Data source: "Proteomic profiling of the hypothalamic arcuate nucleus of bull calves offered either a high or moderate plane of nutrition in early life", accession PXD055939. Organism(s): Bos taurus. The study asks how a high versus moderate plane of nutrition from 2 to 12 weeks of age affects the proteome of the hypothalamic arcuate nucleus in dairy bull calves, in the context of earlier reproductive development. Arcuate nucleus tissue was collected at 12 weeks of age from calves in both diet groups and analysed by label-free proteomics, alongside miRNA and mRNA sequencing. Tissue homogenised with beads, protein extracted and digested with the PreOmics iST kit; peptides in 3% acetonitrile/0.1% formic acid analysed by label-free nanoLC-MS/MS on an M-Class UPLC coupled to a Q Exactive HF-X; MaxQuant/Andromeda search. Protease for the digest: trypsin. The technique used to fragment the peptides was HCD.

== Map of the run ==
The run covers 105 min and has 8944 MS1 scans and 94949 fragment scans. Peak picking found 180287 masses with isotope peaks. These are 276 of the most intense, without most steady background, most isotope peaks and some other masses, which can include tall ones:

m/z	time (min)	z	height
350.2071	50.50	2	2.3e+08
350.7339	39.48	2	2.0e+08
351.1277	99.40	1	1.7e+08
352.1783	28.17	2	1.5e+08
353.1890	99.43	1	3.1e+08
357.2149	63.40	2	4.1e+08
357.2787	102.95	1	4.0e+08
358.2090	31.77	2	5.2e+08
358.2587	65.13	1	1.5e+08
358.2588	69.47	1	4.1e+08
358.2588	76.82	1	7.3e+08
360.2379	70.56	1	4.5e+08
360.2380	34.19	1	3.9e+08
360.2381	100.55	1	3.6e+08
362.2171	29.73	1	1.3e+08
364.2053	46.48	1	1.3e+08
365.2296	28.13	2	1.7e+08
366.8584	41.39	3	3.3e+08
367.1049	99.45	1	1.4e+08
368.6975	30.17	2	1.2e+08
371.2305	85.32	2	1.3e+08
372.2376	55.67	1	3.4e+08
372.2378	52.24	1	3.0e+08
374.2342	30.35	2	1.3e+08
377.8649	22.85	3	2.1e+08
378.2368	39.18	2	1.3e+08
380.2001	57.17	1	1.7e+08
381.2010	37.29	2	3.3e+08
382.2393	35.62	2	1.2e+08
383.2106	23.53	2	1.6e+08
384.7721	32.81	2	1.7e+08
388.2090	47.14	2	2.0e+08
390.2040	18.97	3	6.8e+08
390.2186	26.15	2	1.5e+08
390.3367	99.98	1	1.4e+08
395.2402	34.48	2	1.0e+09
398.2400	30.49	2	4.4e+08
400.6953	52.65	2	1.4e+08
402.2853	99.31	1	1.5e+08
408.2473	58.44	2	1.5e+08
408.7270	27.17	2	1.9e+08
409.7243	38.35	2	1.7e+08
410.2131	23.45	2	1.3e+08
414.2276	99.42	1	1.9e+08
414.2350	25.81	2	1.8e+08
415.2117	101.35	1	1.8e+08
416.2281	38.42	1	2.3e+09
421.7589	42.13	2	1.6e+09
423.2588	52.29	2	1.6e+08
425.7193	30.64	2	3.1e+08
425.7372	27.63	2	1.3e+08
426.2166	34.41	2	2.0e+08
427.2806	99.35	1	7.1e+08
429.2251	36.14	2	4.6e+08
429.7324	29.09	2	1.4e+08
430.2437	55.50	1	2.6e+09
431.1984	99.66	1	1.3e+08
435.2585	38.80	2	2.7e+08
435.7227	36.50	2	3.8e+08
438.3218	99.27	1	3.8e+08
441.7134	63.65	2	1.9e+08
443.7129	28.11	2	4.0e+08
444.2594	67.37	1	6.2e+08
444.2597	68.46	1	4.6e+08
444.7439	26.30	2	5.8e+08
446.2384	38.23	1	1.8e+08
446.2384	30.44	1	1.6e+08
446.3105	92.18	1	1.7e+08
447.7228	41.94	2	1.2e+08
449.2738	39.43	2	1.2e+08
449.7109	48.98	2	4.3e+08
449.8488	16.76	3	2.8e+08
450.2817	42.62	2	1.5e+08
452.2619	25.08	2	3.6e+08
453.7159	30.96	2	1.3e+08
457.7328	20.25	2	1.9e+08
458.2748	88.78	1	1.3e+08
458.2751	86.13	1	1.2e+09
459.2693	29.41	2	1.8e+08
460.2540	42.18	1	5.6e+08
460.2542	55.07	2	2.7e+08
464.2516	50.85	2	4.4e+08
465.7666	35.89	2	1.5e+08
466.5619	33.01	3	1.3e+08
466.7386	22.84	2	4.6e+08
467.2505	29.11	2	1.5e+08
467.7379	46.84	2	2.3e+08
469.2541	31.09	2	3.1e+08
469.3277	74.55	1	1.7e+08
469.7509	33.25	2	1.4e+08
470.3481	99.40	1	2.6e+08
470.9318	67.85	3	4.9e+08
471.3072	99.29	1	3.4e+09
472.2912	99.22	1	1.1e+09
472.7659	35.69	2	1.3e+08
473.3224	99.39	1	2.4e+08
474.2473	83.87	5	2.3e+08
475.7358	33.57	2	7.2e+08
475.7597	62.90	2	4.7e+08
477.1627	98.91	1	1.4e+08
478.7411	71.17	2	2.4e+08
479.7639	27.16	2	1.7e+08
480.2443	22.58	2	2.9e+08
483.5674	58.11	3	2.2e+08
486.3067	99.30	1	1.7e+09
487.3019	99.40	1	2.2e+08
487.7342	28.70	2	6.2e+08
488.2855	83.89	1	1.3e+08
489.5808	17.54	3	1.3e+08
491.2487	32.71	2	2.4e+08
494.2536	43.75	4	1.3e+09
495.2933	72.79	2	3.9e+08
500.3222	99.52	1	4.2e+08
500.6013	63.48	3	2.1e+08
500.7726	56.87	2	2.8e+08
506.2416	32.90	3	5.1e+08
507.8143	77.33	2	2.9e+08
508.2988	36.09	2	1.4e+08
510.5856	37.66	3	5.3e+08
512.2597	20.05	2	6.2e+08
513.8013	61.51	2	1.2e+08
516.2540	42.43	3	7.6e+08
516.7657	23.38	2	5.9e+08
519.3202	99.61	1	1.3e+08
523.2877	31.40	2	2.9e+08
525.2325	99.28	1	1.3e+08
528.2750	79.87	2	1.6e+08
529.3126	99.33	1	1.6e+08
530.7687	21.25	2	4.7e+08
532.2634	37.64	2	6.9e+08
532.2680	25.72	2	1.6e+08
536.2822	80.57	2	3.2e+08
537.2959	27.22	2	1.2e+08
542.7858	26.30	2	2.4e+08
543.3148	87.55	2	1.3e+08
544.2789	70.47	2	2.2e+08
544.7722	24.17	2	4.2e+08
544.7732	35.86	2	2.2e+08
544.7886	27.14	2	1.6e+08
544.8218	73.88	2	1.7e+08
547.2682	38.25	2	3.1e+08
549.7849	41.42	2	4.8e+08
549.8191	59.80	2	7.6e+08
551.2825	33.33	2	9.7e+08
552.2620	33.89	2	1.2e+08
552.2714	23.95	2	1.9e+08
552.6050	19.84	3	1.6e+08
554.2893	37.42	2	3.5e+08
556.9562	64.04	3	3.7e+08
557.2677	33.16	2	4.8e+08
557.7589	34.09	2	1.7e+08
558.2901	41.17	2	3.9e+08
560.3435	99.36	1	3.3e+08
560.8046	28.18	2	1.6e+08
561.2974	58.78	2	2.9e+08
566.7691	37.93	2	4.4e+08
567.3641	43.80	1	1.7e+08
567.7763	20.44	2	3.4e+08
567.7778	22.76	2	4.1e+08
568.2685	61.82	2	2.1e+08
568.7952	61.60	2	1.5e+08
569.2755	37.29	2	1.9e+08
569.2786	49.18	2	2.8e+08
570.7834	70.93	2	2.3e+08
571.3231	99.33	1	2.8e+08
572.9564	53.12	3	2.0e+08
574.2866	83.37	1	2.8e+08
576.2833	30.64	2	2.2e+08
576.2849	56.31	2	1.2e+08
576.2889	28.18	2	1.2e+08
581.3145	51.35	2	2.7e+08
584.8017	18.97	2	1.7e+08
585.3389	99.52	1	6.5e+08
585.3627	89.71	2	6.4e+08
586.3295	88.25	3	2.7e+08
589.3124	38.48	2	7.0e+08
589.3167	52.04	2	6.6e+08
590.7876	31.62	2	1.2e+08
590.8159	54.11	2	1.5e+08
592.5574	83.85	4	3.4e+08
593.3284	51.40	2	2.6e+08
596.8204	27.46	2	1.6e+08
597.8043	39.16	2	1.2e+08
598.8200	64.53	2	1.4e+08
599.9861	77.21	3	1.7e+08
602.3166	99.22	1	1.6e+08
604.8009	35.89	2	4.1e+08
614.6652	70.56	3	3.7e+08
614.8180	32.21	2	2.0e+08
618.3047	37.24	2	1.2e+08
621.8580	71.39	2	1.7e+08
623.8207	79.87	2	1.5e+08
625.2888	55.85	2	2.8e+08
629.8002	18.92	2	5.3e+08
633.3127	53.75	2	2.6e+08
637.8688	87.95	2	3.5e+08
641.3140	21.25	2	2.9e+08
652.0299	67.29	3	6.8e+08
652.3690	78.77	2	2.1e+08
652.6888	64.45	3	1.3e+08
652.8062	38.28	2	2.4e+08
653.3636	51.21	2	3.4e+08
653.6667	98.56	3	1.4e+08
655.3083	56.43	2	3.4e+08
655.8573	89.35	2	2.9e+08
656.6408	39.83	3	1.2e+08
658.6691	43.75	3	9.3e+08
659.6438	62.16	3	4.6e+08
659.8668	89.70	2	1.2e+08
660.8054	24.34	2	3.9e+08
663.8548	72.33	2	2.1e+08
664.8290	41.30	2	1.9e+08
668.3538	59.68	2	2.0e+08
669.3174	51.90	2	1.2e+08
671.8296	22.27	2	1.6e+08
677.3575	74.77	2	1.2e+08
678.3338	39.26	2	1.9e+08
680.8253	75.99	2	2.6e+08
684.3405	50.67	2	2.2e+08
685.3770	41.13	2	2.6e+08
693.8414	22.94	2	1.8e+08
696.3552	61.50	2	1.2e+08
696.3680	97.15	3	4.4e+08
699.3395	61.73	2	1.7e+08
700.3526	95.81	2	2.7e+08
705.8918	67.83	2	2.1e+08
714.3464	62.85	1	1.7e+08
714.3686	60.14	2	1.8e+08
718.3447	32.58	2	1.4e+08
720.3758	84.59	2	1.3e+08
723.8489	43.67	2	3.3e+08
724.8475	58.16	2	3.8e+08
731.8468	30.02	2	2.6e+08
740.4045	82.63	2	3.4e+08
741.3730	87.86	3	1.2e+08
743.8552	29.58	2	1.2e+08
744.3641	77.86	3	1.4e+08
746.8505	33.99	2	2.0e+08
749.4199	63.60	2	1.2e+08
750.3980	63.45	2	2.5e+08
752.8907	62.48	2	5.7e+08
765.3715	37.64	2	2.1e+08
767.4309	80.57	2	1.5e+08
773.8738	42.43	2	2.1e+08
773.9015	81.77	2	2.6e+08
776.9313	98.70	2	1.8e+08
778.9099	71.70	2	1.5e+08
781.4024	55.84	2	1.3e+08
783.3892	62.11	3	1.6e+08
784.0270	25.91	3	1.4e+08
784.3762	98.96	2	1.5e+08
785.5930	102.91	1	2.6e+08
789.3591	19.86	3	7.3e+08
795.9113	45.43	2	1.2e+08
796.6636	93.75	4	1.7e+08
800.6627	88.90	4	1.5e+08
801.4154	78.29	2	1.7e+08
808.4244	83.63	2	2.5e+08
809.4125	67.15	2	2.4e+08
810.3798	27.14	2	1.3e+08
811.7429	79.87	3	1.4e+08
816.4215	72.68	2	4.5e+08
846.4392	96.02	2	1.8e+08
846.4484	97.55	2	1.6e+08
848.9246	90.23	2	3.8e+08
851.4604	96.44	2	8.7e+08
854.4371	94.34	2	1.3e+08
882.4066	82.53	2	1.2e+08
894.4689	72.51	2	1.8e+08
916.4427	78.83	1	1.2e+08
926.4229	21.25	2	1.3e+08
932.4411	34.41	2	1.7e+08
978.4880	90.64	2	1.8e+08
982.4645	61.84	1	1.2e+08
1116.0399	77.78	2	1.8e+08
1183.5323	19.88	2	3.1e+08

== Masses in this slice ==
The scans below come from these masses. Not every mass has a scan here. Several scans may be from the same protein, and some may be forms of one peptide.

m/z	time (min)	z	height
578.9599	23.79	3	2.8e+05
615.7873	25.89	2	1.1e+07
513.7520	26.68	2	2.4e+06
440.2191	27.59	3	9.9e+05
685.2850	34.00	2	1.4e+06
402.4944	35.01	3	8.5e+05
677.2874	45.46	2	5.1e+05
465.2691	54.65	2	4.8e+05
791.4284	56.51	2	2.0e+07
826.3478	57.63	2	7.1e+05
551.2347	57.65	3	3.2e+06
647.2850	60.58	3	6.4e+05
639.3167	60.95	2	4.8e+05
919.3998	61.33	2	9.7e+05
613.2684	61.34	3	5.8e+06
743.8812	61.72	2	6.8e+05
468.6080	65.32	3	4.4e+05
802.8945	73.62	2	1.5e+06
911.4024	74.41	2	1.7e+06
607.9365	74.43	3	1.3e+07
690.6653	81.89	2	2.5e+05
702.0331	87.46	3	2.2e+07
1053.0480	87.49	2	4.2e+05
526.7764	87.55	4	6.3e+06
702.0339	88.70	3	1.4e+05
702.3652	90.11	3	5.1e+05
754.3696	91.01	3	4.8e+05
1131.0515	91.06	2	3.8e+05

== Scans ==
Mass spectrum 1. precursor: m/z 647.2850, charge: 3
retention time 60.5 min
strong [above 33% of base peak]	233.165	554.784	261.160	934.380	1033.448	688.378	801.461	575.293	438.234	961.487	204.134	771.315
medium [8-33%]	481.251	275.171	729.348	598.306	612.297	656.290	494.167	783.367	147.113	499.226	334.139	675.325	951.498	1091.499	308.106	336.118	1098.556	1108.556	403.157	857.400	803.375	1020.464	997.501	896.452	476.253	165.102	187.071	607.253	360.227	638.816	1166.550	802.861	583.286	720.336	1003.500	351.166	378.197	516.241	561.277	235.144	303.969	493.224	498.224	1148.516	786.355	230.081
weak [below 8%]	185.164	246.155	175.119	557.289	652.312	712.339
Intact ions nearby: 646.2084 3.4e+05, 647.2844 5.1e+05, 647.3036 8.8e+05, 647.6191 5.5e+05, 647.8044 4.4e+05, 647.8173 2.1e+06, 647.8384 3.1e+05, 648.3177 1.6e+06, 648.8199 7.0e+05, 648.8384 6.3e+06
Peak labels: y1 +R = 175.119 | y2 +A = 246.155 | y4 +WE = 561.277 | y5 +N = 675.325 | y6 +Q = 803.375 | y8 +SL = 1003.500 | y9 +Y = 1166.550 | y10^2+ +H = 652.312 | y12^2+ +PG = 729.348 | y13^2+ +M(ox) = 802.861 | b3 +DGY = 336.118 | y6-17 = 786.355 | y12-18^2+ = 720.336
What it could be:
* DGYM(ox)PGHYSLQNWEAR: good
Protein: Glutathione synthetase (GSS, Q5EAC2)
Probably mixed in: FLVYDYDSSGK, charge 2, m/z 647.30; its peaks: y1 = 147.113 | y2 = 204.134 | b2 = 261.160 | b3 = 360.227 | y4 = 378.197 | y5 = 493.224 | y6 = 656.290 | y7 = 771.315 | y8 = 934.380 | y9 = 1033.448

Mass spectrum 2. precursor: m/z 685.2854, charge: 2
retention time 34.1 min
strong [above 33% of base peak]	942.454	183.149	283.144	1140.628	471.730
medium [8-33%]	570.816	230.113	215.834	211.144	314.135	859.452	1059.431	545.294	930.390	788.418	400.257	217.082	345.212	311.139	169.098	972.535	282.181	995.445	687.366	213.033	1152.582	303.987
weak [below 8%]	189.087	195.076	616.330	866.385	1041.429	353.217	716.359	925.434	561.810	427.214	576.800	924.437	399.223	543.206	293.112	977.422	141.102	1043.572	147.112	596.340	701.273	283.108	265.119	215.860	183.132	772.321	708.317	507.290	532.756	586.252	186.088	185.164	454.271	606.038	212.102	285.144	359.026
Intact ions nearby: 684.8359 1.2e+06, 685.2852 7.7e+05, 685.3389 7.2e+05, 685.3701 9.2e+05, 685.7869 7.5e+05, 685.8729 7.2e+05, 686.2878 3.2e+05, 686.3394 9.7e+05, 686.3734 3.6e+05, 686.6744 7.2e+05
Peak labels: y1 +K = 147.112 | y4 +EM(ox)Y = 586.252 | y5 +D = 701.273 | y6 +A = 772.321 | y8 +GT = 930.390 | y9 +E = 1059.431 | b2 +FY = 311.139 | y6-64 = 708.317 | y8-64 = 866.385 | y9-18 = 1041.429 | a2 = 283.144
What it could be:
* FYEGTADEM(ox)YK: good
Protein: Hydroxyacylglutathione hydrolase, mitochondrial (HAGH, Q3B7M2)
Probably mixed in: TQPALATAAPATEK, charge 2, m/z 685.37; its peaks: b2 = 230.113 | y5 = 545.294 | y6 = 616.330 | y7 = 687.366 | y8 = 788.418 | y9 = 859.452 | y10 = 972.535 | y11 = 1043.572 | y12 = 1140.628

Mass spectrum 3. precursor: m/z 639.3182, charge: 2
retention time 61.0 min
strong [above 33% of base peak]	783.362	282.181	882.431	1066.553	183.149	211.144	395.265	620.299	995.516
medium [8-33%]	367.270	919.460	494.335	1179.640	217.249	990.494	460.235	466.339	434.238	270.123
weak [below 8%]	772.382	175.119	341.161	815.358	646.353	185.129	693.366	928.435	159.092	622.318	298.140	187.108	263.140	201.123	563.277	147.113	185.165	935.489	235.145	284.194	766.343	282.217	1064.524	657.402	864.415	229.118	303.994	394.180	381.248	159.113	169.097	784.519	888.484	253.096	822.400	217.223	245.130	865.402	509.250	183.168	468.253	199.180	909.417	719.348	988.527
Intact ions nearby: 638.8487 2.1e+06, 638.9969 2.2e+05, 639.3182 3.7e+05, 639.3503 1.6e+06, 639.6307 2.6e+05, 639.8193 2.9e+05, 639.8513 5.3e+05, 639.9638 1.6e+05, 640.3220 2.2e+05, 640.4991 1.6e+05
Peak labels: y1 +R = 175.119 | y4 +NYG = 509.250 | y6 +AL = 693.366 | y7 +E = 822.400 | y8 +P = 919.460 | y8^2+ = 460.235 | y9 +A = 990.494 | b2-18 = 270.123 | b3-18 = 341.161 | imm. W = 159.092
What it could be:
* WTAPEALNYGR: good
Protein: Tyrosine-protein kinase (FER, E1BNE0)

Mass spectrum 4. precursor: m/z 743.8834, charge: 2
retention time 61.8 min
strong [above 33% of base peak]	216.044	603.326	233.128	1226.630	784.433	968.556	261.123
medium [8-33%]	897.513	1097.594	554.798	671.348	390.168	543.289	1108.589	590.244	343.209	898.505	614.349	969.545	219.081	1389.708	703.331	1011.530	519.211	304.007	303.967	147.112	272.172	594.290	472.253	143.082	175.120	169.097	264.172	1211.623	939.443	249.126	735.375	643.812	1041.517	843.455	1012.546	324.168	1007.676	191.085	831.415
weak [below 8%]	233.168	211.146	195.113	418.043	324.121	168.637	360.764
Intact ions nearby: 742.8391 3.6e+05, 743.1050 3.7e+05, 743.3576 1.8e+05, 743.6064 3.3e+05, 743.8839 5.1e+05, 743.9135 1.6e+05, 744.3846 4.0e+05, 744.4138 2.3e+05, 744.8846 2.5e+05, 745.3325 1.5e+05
Peak labels: y1 +R = 175.120 | y2 +P = 272.172 | y3 +A = 343.209 | y4 +E = 472.253 | y5 +A = 543.289 | y6 +Q = 671.348 | y7 +L = 784.433 | y8 +L = 897.513 | y9 +A = 968.556 | y10 +E = 1097.594 | y11 +E = 1226.630 | y12 +Y = 1389.708 | b2 +PY = 261.123 | b3 +E = 390.168 | b4 +E = 519.211 | b5 +A = 590.244 | b6 +L = 703.331 | a2 = 233.128 | prec-17^2+ = 735.375 | internal AP = 169.097
What it could be:
* PYEEALLQAEAPR: firm
Protein: Spliceosome associated factor 3, U4/U6 recycling protein (SART3, A0ABI0NTJ2)

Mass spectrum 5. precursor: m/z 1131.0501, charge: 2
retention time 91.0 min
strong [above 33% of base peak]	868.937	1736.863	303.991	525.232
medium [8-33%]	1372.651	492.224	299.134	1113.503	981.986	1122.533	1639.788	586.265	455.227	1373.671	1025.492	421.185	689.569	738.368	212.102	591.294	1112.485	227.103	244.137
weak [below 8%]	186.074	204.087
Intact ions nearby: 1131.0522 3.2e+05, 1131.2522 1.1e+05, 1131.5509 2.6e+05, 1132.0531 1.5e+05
Peak labels: y4 = 421.185 | y5 +A = 492.224 | y6 +V = 591.294 | y7 +F = 738.368 | y13 = 1372.651 | y16 +PAV = 1639.788 | y17 +P = 1736.863 | y17^2+ = 868.937 | y19^2+ +PE = 981.986 | y20^2+ +S = 1025.492 | b2 +PN = 212.102 | b3 +S = 299.134 | b5 +PE = 525.232 | prec-17^2+ = 1122.533 | internal PE = 227.103
What it could be:
* PNSPEPPAVFTGDTLFVAGC(cam)GK: good
Protein: Hydroxyacylglutathione hydrolase, mitochondrial (HAGH, Q3B7M2)

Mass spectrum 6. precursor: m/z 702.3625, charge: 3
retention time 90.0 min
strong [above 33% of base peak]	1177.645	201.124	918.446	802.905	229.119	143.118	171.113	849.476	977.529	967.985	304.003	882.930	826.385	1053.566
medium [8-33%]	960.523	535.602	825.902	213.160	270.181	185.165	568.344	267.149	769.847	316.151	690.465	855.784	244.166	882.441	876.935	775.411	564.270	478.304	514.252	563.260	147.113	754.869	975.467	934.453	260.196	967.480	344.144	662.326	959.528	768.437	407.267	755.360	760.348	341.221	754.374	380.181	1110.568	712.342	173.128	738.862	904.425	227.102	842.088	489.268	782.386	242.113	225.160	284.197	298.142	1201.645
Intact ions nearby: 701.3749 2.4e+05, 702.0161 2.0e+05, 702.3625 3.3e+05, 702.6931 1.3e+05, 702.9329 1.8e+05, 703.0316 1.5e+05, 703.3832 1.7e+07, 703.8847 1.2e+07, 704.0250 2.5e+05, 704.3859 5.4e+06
Peak labels: y1 +K = 147.113 | y13^2+ = 769.847 | y14^2+ +I = 826.385 | y15^2+ +L = 882.930 | y16^2+ +A = 918.446 | y17^2+ +V = 967.985 | b2 +AV = 171.113 | b3 +V = 270.181 | b4 +A = 341.221 | a2 = 143.118 | internal VAL = 284.197
What it could be:
* AVVALIDVFHQ(deam)YSGREGDK: fair
Protein: Protein S100-B (S100B, P02638), if the peptide is right

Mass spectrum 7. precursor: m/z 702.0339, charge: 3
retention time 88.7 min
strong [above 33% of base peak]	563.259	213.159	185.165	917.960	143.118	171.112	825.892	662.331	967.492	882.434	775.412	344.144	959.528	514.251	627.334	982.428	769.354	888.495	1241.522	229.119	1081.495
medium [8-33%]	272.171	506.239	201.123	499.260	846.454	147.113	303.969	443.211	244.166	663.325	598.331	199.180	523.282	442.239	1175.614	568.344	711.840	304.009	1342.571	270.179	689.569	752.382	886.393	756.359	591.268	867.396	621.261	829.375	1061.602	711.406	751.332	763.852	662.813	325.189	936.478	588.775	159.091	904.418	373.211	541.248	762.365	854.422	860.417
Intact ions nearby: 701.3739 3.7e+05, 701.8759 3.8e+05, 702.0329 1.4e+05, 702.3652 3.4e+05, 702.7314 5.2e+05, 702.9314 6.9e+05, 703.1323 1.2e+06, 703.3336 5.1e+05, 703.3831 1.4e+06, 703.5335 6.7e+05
Peak labels: y1 +K = 147.113 | y10^2+ = 588.775 | y12^2+ +VF = 711.840 | y13^2+ +D = 769.354 | y14^2+ +I = 825.892 | y15^2+ +L = 882.434 | y16^2+ +A = 917.960 | y17^2+ +V = 967.492 | b2 +AV = 171.112 | b3 +V = 270.179 | a2 = 143.118
What it could be:
* AVVALIDVFHQYSGREGDK: good
Protein: Protein S100-B (S100B, P02638)
Probably mixed in: LVIPGGIDTSTHFHQTFMNATC(cam)VDDFYHGTK, charge 5, m/z 702.73; its peaks: b2 = 213.159 | y4 = 442.239 | y7 = 867.396 | y8 = 982.428 | y9 = 1081.495 | y10 = 1241.522 | y11 = 1342.571

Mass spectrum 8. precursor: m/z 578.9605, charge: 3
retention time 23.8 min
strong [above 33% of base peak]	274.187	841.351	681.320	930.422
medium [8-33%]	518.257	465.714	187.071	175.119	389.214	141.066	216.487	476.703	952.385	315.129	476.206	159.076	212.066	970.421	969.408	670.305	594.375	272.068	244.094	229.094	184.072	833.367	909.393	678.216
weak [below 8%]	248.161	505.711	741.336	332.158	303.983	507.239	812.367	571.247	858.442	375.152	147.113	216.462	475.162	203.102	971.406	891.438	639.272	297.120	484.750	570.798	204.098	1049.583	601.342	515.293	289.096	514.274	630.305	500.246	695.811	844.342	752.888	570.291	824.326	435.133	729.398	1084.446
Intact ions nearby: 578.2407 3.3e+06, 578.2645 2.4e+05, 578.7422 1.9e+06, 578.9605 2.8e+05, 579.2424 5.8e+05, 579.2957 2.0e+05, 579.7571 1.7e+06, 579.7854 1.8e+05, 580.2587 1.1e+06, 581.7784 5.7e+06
Peak labels: y1 +K = 147.113 | y5 = 594.375 | y10 = 1049.583 | y15^2+ = 752.888 | b10 = 969.408 | a2 = 203.102
What it could be:
* TEGPAETPGEATPPPRK: tentative
Protein: LRP chaperone MESD (MESD, Q3T0U1), if the peptide is right

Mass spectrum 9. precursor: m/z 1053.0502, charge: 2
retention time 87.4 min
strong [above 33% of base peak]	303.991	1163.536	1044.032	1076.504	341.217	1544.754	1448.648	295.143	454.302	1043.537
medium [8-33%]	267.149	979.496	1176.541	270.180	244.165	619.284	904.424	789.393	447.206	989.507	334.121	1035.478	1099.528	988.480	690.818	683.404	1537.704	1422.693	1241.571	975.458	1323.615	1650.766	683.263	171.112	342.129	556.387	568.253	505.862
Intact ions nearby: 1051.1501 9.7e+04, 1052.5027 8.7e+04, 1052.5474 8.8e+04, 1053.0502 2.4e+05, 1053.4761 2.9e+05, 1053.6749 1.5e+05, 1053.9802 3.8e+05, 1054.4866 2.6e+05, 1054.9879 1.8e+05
Peak labels: y10 = 1176.541 | y11 +F = 1323.615 | y12 +V = 1422.693 | y13 +D = 1537.704 | y14 +I = 1650.766 | b2 +AV = 171.112 | b3 +V = 270.180 | b4 +A = 341.217 | b5 +L = 454.302 | b18^2+ = 979.496 | prec-18^2+ = 1043.537 | prec-17^2+ = 1044.032
What it could be:
* AVVALIDVFHQYSGREGDK via the M+1 peak: firm
Protein: Protein S100-B (S100B, P02638)

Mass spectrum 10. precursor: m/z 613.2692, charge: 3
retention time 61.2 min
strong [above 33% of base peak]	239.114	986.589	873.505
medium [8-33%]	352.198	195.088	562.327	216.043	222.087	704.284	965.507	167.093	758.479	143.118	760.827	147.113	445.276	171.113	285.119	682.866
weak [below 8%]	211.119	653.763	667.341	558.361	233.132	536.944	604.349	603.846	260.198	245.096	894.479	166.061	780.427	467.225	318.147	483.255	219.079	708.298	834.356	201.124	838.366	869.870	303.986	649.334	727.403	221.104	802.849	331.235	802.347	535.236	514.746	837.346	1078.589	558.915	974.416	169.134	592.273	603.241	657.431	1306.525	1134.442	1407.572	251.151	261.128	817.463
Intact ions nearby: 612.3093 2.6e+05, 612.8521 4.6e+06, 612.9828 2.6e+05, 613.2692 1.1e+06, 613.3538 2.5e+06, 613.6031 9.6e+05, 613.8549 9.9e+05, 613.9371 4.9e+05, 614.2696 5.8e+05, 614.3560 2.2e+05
Peak labels: y2 +HE = 285.119 | y5 +FFE = 708.298 | y6 +E = 837.346 | y7 +H = 974.416 | y8 +C(cam) = 1134.442 | y9^2+ +A = 603.241 | y10 +T = 1306.525 | y10^2+ = 653.763 | y11 +T = 1407.572 | y11^2+ = 704.284 | y12^2+ +I = 760.827 | y13^2+ +M(ox) = 834.356 | y14^2+ +A = 869.870 | b2 +VA = 171.113 | b3 +M(ox) = 318.147 | y13-64^2+ = 802.347 | a2 = 143.118 | y13-64^2+ 13C = 802.849
What it could be:
* VAM(ox)ITTAC(cam)HEFFEHE: firm
Protein: Protein S100-B (S100B, P02638)

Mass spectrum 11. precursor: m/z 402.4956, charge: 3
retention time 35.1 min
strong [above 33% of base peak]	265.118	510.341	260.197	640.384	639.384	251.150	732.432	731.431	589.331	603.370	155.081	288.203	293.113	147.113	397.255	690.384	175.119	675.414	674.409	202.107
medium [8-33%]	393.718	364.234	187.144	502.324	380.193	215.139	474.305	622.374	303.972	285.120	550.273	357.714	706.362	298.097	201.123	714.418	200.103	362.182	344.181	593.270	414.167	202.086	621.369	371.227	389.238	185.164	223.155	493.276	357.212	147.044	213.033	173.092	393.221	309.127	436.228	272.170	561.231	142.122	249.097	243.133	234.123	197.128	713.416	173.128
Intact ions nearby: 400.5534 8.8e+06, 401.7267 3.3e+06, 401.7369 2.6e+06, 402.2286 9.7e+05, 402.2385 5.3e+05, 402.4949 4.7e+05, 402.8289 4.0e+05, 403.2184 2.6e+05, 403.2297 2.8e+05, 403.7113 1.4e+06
Peak labels: y2 +HE = 285.120 | y3 +E = 414.167 | y4 +F = 561.231
What it could be:
* AC(cam)HEFFEHE: speculative
Protein: Protein S100-B (S100B, P02638), if the peptide is right

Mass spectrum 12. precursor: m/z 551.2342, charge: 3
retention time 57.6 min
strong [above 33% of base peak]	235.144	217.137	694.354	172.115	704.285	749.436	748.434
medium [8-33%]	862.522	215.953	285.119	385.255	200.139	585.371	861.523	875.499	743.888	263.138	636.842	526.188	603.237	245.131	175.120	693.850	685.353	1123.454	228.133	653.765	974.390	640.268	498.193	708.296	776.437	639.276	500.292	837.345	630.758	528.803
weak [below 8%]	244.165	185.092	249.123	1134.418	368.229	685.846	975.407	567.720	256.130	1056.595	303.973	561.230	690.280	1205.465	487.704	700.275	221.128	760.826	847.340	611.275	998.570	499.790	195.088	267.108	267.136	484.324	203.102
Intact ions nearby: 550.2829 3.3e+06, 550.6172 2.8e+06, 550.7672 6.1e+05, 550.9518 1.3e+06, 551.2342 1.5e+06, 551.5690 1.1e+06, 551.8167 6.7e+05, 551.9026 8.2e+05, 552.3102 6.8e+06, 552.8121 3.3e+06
Against scan 10, this peptide measures about 186.11 Da lighter. Shared peaks include scan 10's y2, y5, y6, y8, y9^2+, y10^2+, y11^2+ and y12^2+.
Peak labels: y2 +HE = 285.119 | y4 +FE = 561.230 | y5 +F = 708.296 | y6 +E = 837.345 | y7 +H = 974.390 | y7^2+ = 487.704 | y8 +C(cam) = 1134.418 | y8^2+ = 567.720 | y9 +A = 1205.465 | y9^2+ = 603.237 | y10^2+ +T = 653.765 | y11^2+ +T = 704.285 | y12^2+ +I = 760.826 | b2 +MI = 245.131 | y2-18 = 267.108 | y5-18 = 690.280 | a2 = 217.137
What it could be:
* MITTAC(cam)HEFFEHE: firm
Protein: Protein S100-B (S100B, P02638)

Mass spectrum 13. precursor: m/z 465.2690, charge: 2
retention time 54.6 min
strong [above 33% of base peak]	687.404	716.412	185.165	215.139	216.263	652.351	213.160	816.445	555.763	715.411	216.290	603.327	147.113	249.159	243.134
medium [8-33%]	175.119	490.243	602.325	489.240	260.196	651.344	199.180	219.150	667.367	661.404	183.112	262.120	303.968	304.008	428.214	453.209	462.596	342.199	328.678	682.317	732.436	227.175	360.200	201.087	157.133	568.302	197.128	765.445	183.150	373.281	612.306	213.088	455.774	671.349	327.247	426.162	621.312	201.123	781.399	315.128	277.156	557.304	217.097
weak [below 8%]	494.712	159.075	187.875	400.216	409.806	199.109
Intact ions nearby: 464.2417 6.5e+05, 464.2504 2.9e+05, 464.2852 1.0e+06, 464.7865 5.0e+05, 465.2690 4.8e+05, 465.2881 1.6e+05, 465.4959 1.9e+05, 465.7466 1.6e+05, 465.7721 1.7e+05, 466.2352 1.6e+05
Peak labels: y1 +K = 147.113 | y2 +L = 260.196 | y3 +L = 373.281 | y6 +AQD = 687.404 | y7 +E = 816.445 | b2 +IE = 243.134 | y7-17^2+ = 400.216 | a2 = 215.139 | internal AQD = 315.128 | internal AQDL = 428.214
What it could be:
* IEAQDLLK: good
Protein: Tyrosine-protein kinase (FER, E1BNE0)
Probably mixed in: VLLLEANR, charge 2, m/z 464.28; its peaks: y1 = 175.119 | b2 = 213.160 | y3 = 360.200 | y4 = 489.240 | y5 = 602.325 | y6 = 715.411

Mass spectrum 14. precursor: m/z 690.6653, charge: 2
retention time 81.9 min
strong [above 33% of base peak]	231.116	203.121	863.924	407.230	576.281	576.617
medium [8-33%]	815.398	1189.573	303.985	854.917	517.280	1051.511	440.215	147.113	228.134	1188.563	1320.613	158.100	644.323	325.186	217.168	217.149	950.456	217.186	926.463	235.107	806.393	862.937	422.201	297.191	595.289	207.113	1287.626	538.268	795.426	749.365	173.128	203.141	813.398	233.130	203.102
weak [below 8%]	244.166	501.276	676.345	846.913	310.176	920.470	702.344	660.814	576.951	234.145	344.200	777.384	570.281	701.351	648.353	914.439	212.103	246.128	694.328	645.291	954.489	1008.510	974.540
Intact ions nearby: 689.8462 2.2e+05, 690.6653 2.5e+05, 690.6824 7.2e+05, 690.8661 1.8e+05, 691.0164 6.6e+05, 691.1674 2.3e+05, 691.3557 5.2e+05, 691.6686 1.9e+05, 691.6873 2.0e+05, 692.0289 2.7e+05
Peak labels: none made
What it could be: unidentified
Part of the spectrum fits: MVIPGGIDVHTHFQMPYK, charge 3, m/z 690.68; its peaks: y1 = 147.113 | b2 = 231.116 | y2 = 310.176 | b3 = 344.200 | y3 = 407.230 | y4 = 538.268 | y6 = 813.398 | y7 = 950.456 | y9 = 1188.563 | y10 = 1287.626

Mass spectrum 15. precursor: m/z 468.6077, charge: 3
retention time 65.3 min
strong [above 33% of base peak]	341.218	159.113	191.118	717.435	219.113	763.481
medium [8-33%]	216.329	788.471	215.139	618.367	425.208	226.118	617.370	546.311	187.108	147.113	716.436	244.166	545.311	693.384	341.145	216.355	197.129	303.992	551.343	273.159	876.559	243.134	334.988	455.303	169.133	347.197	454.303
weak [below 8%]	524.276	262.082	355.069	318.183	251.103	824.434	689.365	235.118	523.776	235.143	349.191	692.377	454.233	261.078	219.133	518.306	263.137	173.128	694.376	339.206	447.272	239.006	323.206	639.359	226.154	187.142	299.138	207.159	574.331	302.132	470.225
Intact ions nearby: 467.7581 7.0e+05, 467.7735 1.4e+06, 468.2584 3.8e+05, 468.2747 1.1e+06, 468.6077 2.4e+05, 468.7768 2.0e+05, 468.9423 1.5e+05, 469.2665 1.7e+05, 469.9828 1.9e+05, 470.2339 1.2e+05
Peak labels: y1 +K = 147.113 | y3^2+ +AV = 159.113 | y7 = 763.481 | y8 +I = 876.559 | y10^2+ +PQ = 551.343 | b2 +SV = 187.108 | b3 +D = 302.132
What it could be:
* SVDPQIPHLVAVK via the M+1 peak: good
Protein: non-specific serine/threonine protein kinase (TNIK, A0A3Q1M7Q2)

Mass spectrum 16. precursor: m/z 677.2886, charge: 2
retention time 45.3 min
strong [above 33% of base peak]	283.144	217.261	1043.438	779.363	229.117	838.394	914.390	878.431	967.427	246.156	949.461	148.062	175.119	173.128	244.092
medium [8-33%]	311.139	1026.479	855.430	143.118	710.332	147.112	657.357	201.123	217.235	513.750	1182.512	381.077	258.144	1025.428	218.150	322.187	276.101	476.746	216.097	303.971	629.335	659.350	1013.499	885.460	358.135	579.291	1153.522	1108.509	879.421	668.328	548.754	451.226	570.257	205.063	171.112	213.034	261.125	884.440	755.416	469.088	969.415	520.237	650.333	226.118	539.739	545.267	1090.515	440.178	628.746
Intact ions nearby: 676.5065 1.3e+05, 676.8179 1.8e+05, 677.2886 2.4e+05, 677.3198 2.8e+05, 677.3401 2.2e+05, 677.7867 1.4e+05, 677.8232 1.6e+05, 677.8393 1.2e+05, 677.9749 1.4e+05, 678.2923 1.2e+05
Compared with scan 2, this peptide measures about 15.99 Da lighter. Shared peaks include scan 2's b2 and y1. Moved by the same mass: scan 2's y4 to 570.257, y8 to 914.390, y9 to 1043.438.
Peak labels: y1 +K = 147.112 | y4 +EMY = 570.257 | y8 = 914.390 | y9 +E = 1043.438 | b2 +FY = 311.139 | b3 +E = 440.178 | y9-18 = 1025.428 | a2 = 283.144
What it could be:
* FYEGTADEMYK: good
Protein: Hydroxyacylglutathione hydrolase, mitochondrial (HAGH, Q3B7M2)
Probably mixed in: GISQEQMQEFR, charge 2, m/z 676.82; its peaks: b2 = 171.112 | y1 = 175.119 | b3 = 258.144 | y2 = 322.187 | y3 = 451.226 | y4 = 579.291 | y5 = 710.332 | y7 = 967.427 | y9 = 1182.512

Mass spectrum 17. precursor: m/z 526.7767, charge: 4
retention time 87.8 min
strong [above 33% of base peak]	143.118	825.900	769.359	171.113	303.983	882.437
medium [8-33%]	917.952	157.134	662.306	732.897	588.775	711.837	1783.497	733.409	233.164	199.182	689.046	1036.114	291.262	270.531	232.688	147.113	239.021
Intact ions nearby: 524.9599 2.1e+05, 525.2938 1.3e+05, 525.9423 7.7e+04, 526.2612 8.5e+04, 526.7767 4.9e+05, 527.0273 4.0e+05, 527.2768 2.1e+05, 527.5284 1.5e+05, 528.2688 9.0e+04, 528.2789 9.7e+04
The same neutral mass as scan 7, in a different charge state. The peaks in common include scan 7's b2, y1, y10^2+, y12^2+, y13^2+, y14^2+, y15^2+ and y16^2+.
Peak labels: y1 +K = 147.113 | y10^2+ = 588.775 | y11^2+ +F = 662.306 | y12^2+ +V = 711.837 | y13^2+ +D = 769.359 | y14^2+ +I = 825.900 | y15^2+ +L = 882.437 | y16^2+ +A = 917.952 | b2 +AV = 171.113 | a2 = 143.118
What it could be:
* AVVALIDVFHQYSGREGDK: firm
Protein: Protein S100-B (S100B, P02638)

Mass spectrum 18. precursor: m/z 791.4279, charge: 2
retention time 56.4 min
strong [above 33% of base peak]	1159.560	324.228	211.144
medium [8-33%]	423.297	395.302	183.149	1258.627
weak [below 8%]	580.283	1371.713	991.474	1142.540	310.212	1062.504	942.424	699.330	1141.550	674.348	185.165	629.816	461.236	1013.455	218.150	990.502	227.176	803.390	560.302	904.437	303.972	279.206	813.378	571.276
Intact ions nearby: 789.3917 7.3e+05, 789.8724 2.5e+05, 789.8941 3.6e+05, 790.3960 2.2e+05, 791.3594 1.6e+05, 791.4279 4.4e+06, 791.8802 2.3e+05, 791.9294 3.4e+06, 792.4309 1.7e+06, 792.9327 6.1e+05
Peak labels: y2 +AK = 218.150 | y4 +NE = 461.236 | y5 +V = 560.302 | y6 +N = 674.348 | y7 +E = 803.390 | y8 +T = 904.437 | y9 +S = 991.474 | y10 +A = 1062.504 | y11 +P = 1159.560 | y11^2+ = 580.283 | y12 +V = 1258.627 | y12^2+ = 629.816 | y13 +L = 1371.713 | b2 +PL = 211.144 | b3 +L = 324.228 | b4 +V = 423.297 | y11-18 = 1141.550 | y11-17 = 1142.540 | y11-18^2+ = 571.276 | a2 = 183.149 | a4 = 395.302 | internal LL = 227.176 | internal LVP = 310.212
What it could be:
* PLLVPASTENVNEAK: firm
Protein: Inter-alpha-trypsin inhibitor heavy chain H4 (ITIH4, Q3T052)

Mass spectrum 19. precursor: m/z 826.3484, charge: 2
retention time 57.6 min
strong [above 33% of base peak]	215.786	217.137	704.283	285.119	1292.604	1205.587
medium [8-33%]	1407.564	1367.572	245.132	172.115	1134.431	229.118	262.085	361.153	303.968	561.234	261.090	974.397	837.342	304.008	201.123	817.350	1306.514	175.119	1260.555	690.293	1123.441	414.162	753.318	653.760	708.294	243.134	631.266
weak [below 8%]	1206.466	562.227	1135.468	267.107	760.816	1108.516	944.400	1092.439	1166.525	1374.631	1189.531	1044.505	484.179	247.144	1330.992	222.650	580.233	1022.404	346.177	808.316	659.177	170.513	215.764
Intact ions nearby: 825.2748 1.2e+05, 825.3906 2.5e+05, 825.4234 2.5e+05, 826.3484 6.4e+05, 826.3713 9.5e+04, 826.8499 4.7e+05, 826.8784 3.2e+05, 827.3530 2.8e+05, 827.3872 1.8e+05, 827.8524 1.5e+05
Same neutral mass as scan 12, at another charge and at about the same time. Recurring here: scan 12's y4, y5, y6, y7, y8, y10^2+, y11^2+ and y12^2+.
Peak labels: y2 +HE = 285.119 | y3 +E = 414.162 | y4 +F = 561.234 | y5 +F = 708.294 | y6 +E = 837.342 | y7 +H = 974.397 | y8 +C(cam) = 1134.431 | y10 +TA = 1306.514 | y10^2+ = 653.760 | y11 +T = 1407.564 | y11^2+ = 704.283 | y12^2+ +I = 760.816 | b2 +MI = 245.132 | b3 +T = 346.177 | b8 = 944.400 | b11 +FFE = 1367.572 | y2-18 = 267.107 | y5-18 = 690.293 | a2 = 217.137 | prec-18^2+ = 817.350
What it could be:
* MITTAC(cam)HEFFEHE: firm
Protein: Protein S100-B (S100B, P02638)

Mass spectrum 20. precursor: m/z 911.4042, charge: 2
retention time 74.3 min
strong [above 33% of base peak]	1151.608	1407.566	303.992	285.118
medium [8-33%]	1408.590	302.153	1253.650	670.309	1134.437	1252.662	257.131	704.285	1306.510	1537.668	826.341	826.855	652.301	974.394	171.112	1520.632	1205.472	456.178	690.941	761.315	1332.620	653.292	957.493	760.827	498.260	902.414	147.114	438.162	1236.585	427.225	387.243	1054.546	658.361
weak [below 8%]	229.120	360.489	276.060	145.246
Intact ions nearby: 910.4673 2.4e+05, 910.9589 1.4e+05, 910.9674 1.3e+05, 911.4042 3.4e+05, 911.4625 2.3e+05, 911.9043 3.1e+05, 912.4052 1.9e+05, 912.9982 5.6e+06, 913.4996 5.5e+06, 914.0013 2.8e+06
Compared with scan 10, the neutral mass is about 15.99 Da lighter. Recurring here: scan 10's b2, y2, y7, y8, y10, y11, y11^2+ and y12^2+. Moved by the same mass, divided by the ion's charge: scan 10's b3 to 302.153, y13^2+ to 826.341.
Peak labels: y2 +HE = 285.118 | y7 = 974.394 | y8 +C(cam) = 1134.437 | y9 +A = 1205.472 | y10 +T = 1306.510 | y11 +T = 1407.566 | y11^2+ = 704.285 | y12 +I = 1520.632 | y12^2+ = 760.827 | y13^2+ +M = 826.341 | b2 +VA = 171.112 | b3 +M = 302.153 | b13 = 1537.668
What it could be:
* VAMITTAC(cam)HEFFEHE: firm
Protein: Protein S100-B (S100B, P02638)

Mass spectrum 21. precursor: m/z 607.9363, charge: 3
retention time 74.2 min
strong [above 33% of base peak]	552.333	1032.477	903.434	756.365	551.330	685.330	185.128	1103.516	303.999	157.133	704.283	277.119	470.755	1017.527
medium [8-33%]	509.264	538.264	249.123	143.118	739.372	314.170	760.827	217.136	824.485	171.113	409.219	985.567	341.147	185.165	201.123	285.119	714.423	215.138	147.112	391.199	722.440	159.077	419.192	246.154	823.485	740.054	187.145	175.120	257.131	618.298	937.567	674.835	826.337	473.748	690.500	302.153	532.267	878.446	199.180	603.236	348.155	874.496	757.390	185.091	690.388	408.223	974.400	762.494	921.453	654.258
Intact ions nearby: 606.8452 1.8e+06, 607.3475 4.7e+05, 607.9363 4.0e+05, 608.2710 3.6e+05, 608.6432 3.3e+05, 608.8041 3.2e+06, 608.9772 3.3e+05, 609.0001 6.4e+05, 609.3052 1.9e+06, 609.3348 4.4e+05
The same neutral mass as scan 20, at another charge and at about the same time. Shared peaks include that scan's b2, b3, y2, y7, y11^2+ and y12^2+.
Peak labels: y2 +HE = 285.119 | y7 = 974.400 | y9^2+ +AC(cam) = 603.236 | y11^2+ +TT = 704.283 | y12^2+ +I = 760.827 | b2 +VA = 171.113 | b3 +M = 302.153 | a2 = 143.118
What it could be:
* VAMITTAC(cam)HEFFEHE: fair
Protein: Protein S100-B (S100B, P02638), if the peptide is right

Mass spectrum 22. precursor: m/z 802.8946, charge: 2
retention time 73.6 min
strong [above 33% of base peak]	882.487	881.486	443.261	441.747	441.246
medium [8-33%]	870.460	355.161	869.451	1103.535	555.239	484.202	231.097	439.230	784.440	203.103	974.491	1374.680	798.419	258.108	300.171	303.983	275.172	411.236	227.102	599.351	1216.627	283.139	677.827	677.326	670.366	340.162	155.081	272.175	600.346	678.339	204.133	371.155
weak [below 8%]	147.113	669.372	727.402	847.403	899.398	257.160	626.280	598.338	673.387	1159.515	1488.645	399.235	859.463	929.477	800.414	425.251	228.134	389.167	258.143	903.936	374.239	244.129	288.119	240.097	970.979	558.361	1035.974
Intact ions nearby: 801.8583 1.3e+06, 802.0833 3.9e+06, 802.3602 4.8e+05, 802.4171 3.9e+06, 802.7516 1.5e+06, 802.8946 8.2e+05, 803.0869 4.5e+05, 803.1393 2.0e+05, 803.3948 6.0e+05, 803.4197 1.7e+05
Peak labels: y1 +K = 147.113 | y2 +Q = 275.172 | y3 +V = 374.239 | y5 +IA = 558.361 | y6 +D = 673.387 | y7 +W = 859.463 | y8 +D = 974.491 | y9 +E = 1103.535 | y10 +L = 1216.627 | y12 +GT = 1374.680 | b2 +TE = 231.097 | b3 +G = 288.119 | b4 +T = 389.167 | y2-18 = 257.160 | y2-17 = 258.143 | b4-18 = 371.155 | a2 = 203.103
What it could be:
* TEGTLEDWDIAVQK: firm
Protein: Spliceosome associated factor 3, U4/U6 recycling protein (SART3, A0ABI0NTJ2)
Probably mixed in: WLVQAAEAPEQEAVPGGAGVPAAGK, charge 3, m/z 801.75; its peaks: y2 = 204.133 | b2 = 300.171 | b3 = 399.235 | y5 = 443.261 | b5 = 598.338 | y7 = 599.351 | b6 = 669.372 | b7 = 798.419 | b8 = 869.451 | y11 = 881.486

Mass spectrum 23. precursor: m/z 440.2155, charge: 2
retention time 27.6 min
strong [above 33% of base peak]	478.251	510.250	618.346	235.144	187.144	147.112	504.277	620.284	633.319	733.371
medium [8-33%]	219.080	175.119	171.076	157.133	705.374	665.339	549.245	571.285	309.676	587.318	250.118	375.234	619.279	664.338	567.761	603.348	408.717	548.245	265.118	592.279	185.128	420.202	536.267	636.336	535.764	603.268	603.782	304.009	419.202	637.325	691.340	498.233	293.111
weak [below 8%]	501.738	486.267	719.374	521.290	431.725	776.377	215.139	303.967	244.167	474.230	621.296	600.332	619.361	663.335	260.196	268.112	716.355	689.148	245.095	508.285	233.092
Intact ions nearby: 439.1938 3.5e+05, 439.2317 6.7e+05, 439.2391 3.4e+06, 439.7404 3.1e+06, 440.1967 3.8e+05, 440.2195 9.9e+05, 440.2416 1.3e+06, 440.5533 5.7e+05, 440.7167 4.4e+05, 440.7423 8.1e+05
Peak labels: y1 +R = 175.119 | y4 +SPD = 474.230 | y5 +I = 587.318 | y6 +E = 716.355 | b2 +YE = 293.111 | a2 = 265.118
What it could be:
* YEISPDR: fair

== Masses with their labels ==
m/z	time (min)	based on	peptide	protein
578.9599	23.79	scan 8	TEGPAETPGEATPPPRK (only a guess)	MESD, if the peptide is right
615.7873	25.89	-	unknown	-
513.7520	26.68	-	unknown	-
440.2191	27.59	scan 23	YEISPDR (uncertain)	-
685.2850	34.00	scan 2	FYEGTADEM(ox)YK	HAGH
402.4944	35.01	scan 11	AC(cam)HEFFEHE (only a guess)	S100B, if the peptide is right
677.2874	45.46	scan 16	FYEGTADEMYK	HAGH
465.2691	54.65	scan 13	IEAQDLLK	FER
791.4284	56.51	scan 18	PLLVPASTENVNEAK	ITIH4
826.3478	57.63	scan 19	MITTAC(cam)HEFFEHE	S100B
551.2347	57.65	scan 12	MITTAC(cam)HEFFEHE	S100B
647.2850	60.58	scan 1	DGYM(ox)PGHYSLQNWEAR	GSS
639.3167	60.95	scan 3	WTAPEALNYGR	FER
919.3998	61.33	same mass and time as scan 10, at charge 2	VAM(ox)ITTAC(cam)HEFFEHE	S100B
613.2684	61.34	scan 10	VAM(ox)ITTAC(cam)HEFFEHE	S100B
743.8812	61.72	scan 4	PYEEALLQAEAPR	SART3
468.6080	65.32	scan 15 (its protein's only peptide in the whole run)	SVDPQIPHLVAVK via the M+1 peak	TNIK (rests on one peptide)
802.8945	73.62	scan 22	TEGTLEDWDIAVQK	SART3
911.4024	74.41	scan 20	VAMITTAC(cam)HEFFEHE	S100B
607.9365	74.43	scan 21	VAMITTAC(cam)HEFFEHE (uncertain)	S100B, if the peptide is right
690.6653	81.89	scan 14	unknown	-
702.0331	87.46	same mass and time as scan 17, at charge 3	AVVALIDVFHQYSGREGDK	S100B
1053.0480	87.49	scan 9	AVVALIDVFHQYSGREGDK via the M+1 peak	S100B
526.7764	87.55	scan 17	AVVALIDVFHQYSGREGDK	S100B
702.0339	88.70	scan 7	AVVALIDVFHQYSGREGDK	S100B
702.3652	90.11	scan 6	AVVALIDVFHQ(deam)YSGREGDK (uncertain)	S100B, if the peptide is right
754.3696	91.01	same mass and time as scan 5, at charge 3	PNSPEPPAVFTGDTLFVAGC(cam)GK	HAGH
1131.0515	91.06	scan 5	PNSPEPPAVFTGDTLFVAGC(cam)GK	HAGH

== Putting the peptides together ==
- Scans 2, 5 and 16: 2 peptides of Hydroxyacylglutathione hydrolase, mitochondrial (HAGH, Q3B7M2). These scans cover residues 170-202 of its 308 residues.
- Scans 3 and 13: 2 peptides of Tyrosine-protein kinase (FER, E1BNE0). These scans cover residues 426-433 and 684-694 of its 780 residues.
- Scans 4 and 22: 2 peptides of Spliceosome associated factor 3, U4/U6 recycling protein (SART3, A0ABI0NTJ2). These scans cover residues 297-309 and 555-568 of its 965 residues.
- Scans 7, 9, 10, 12, 17, 19 and 20: 3 peptides of Protein S100-B (S100B, P02638). These scans cover residues 7-25 and 78-92 of its 92 residues. Scans 6, 11 and 21 may belong here too.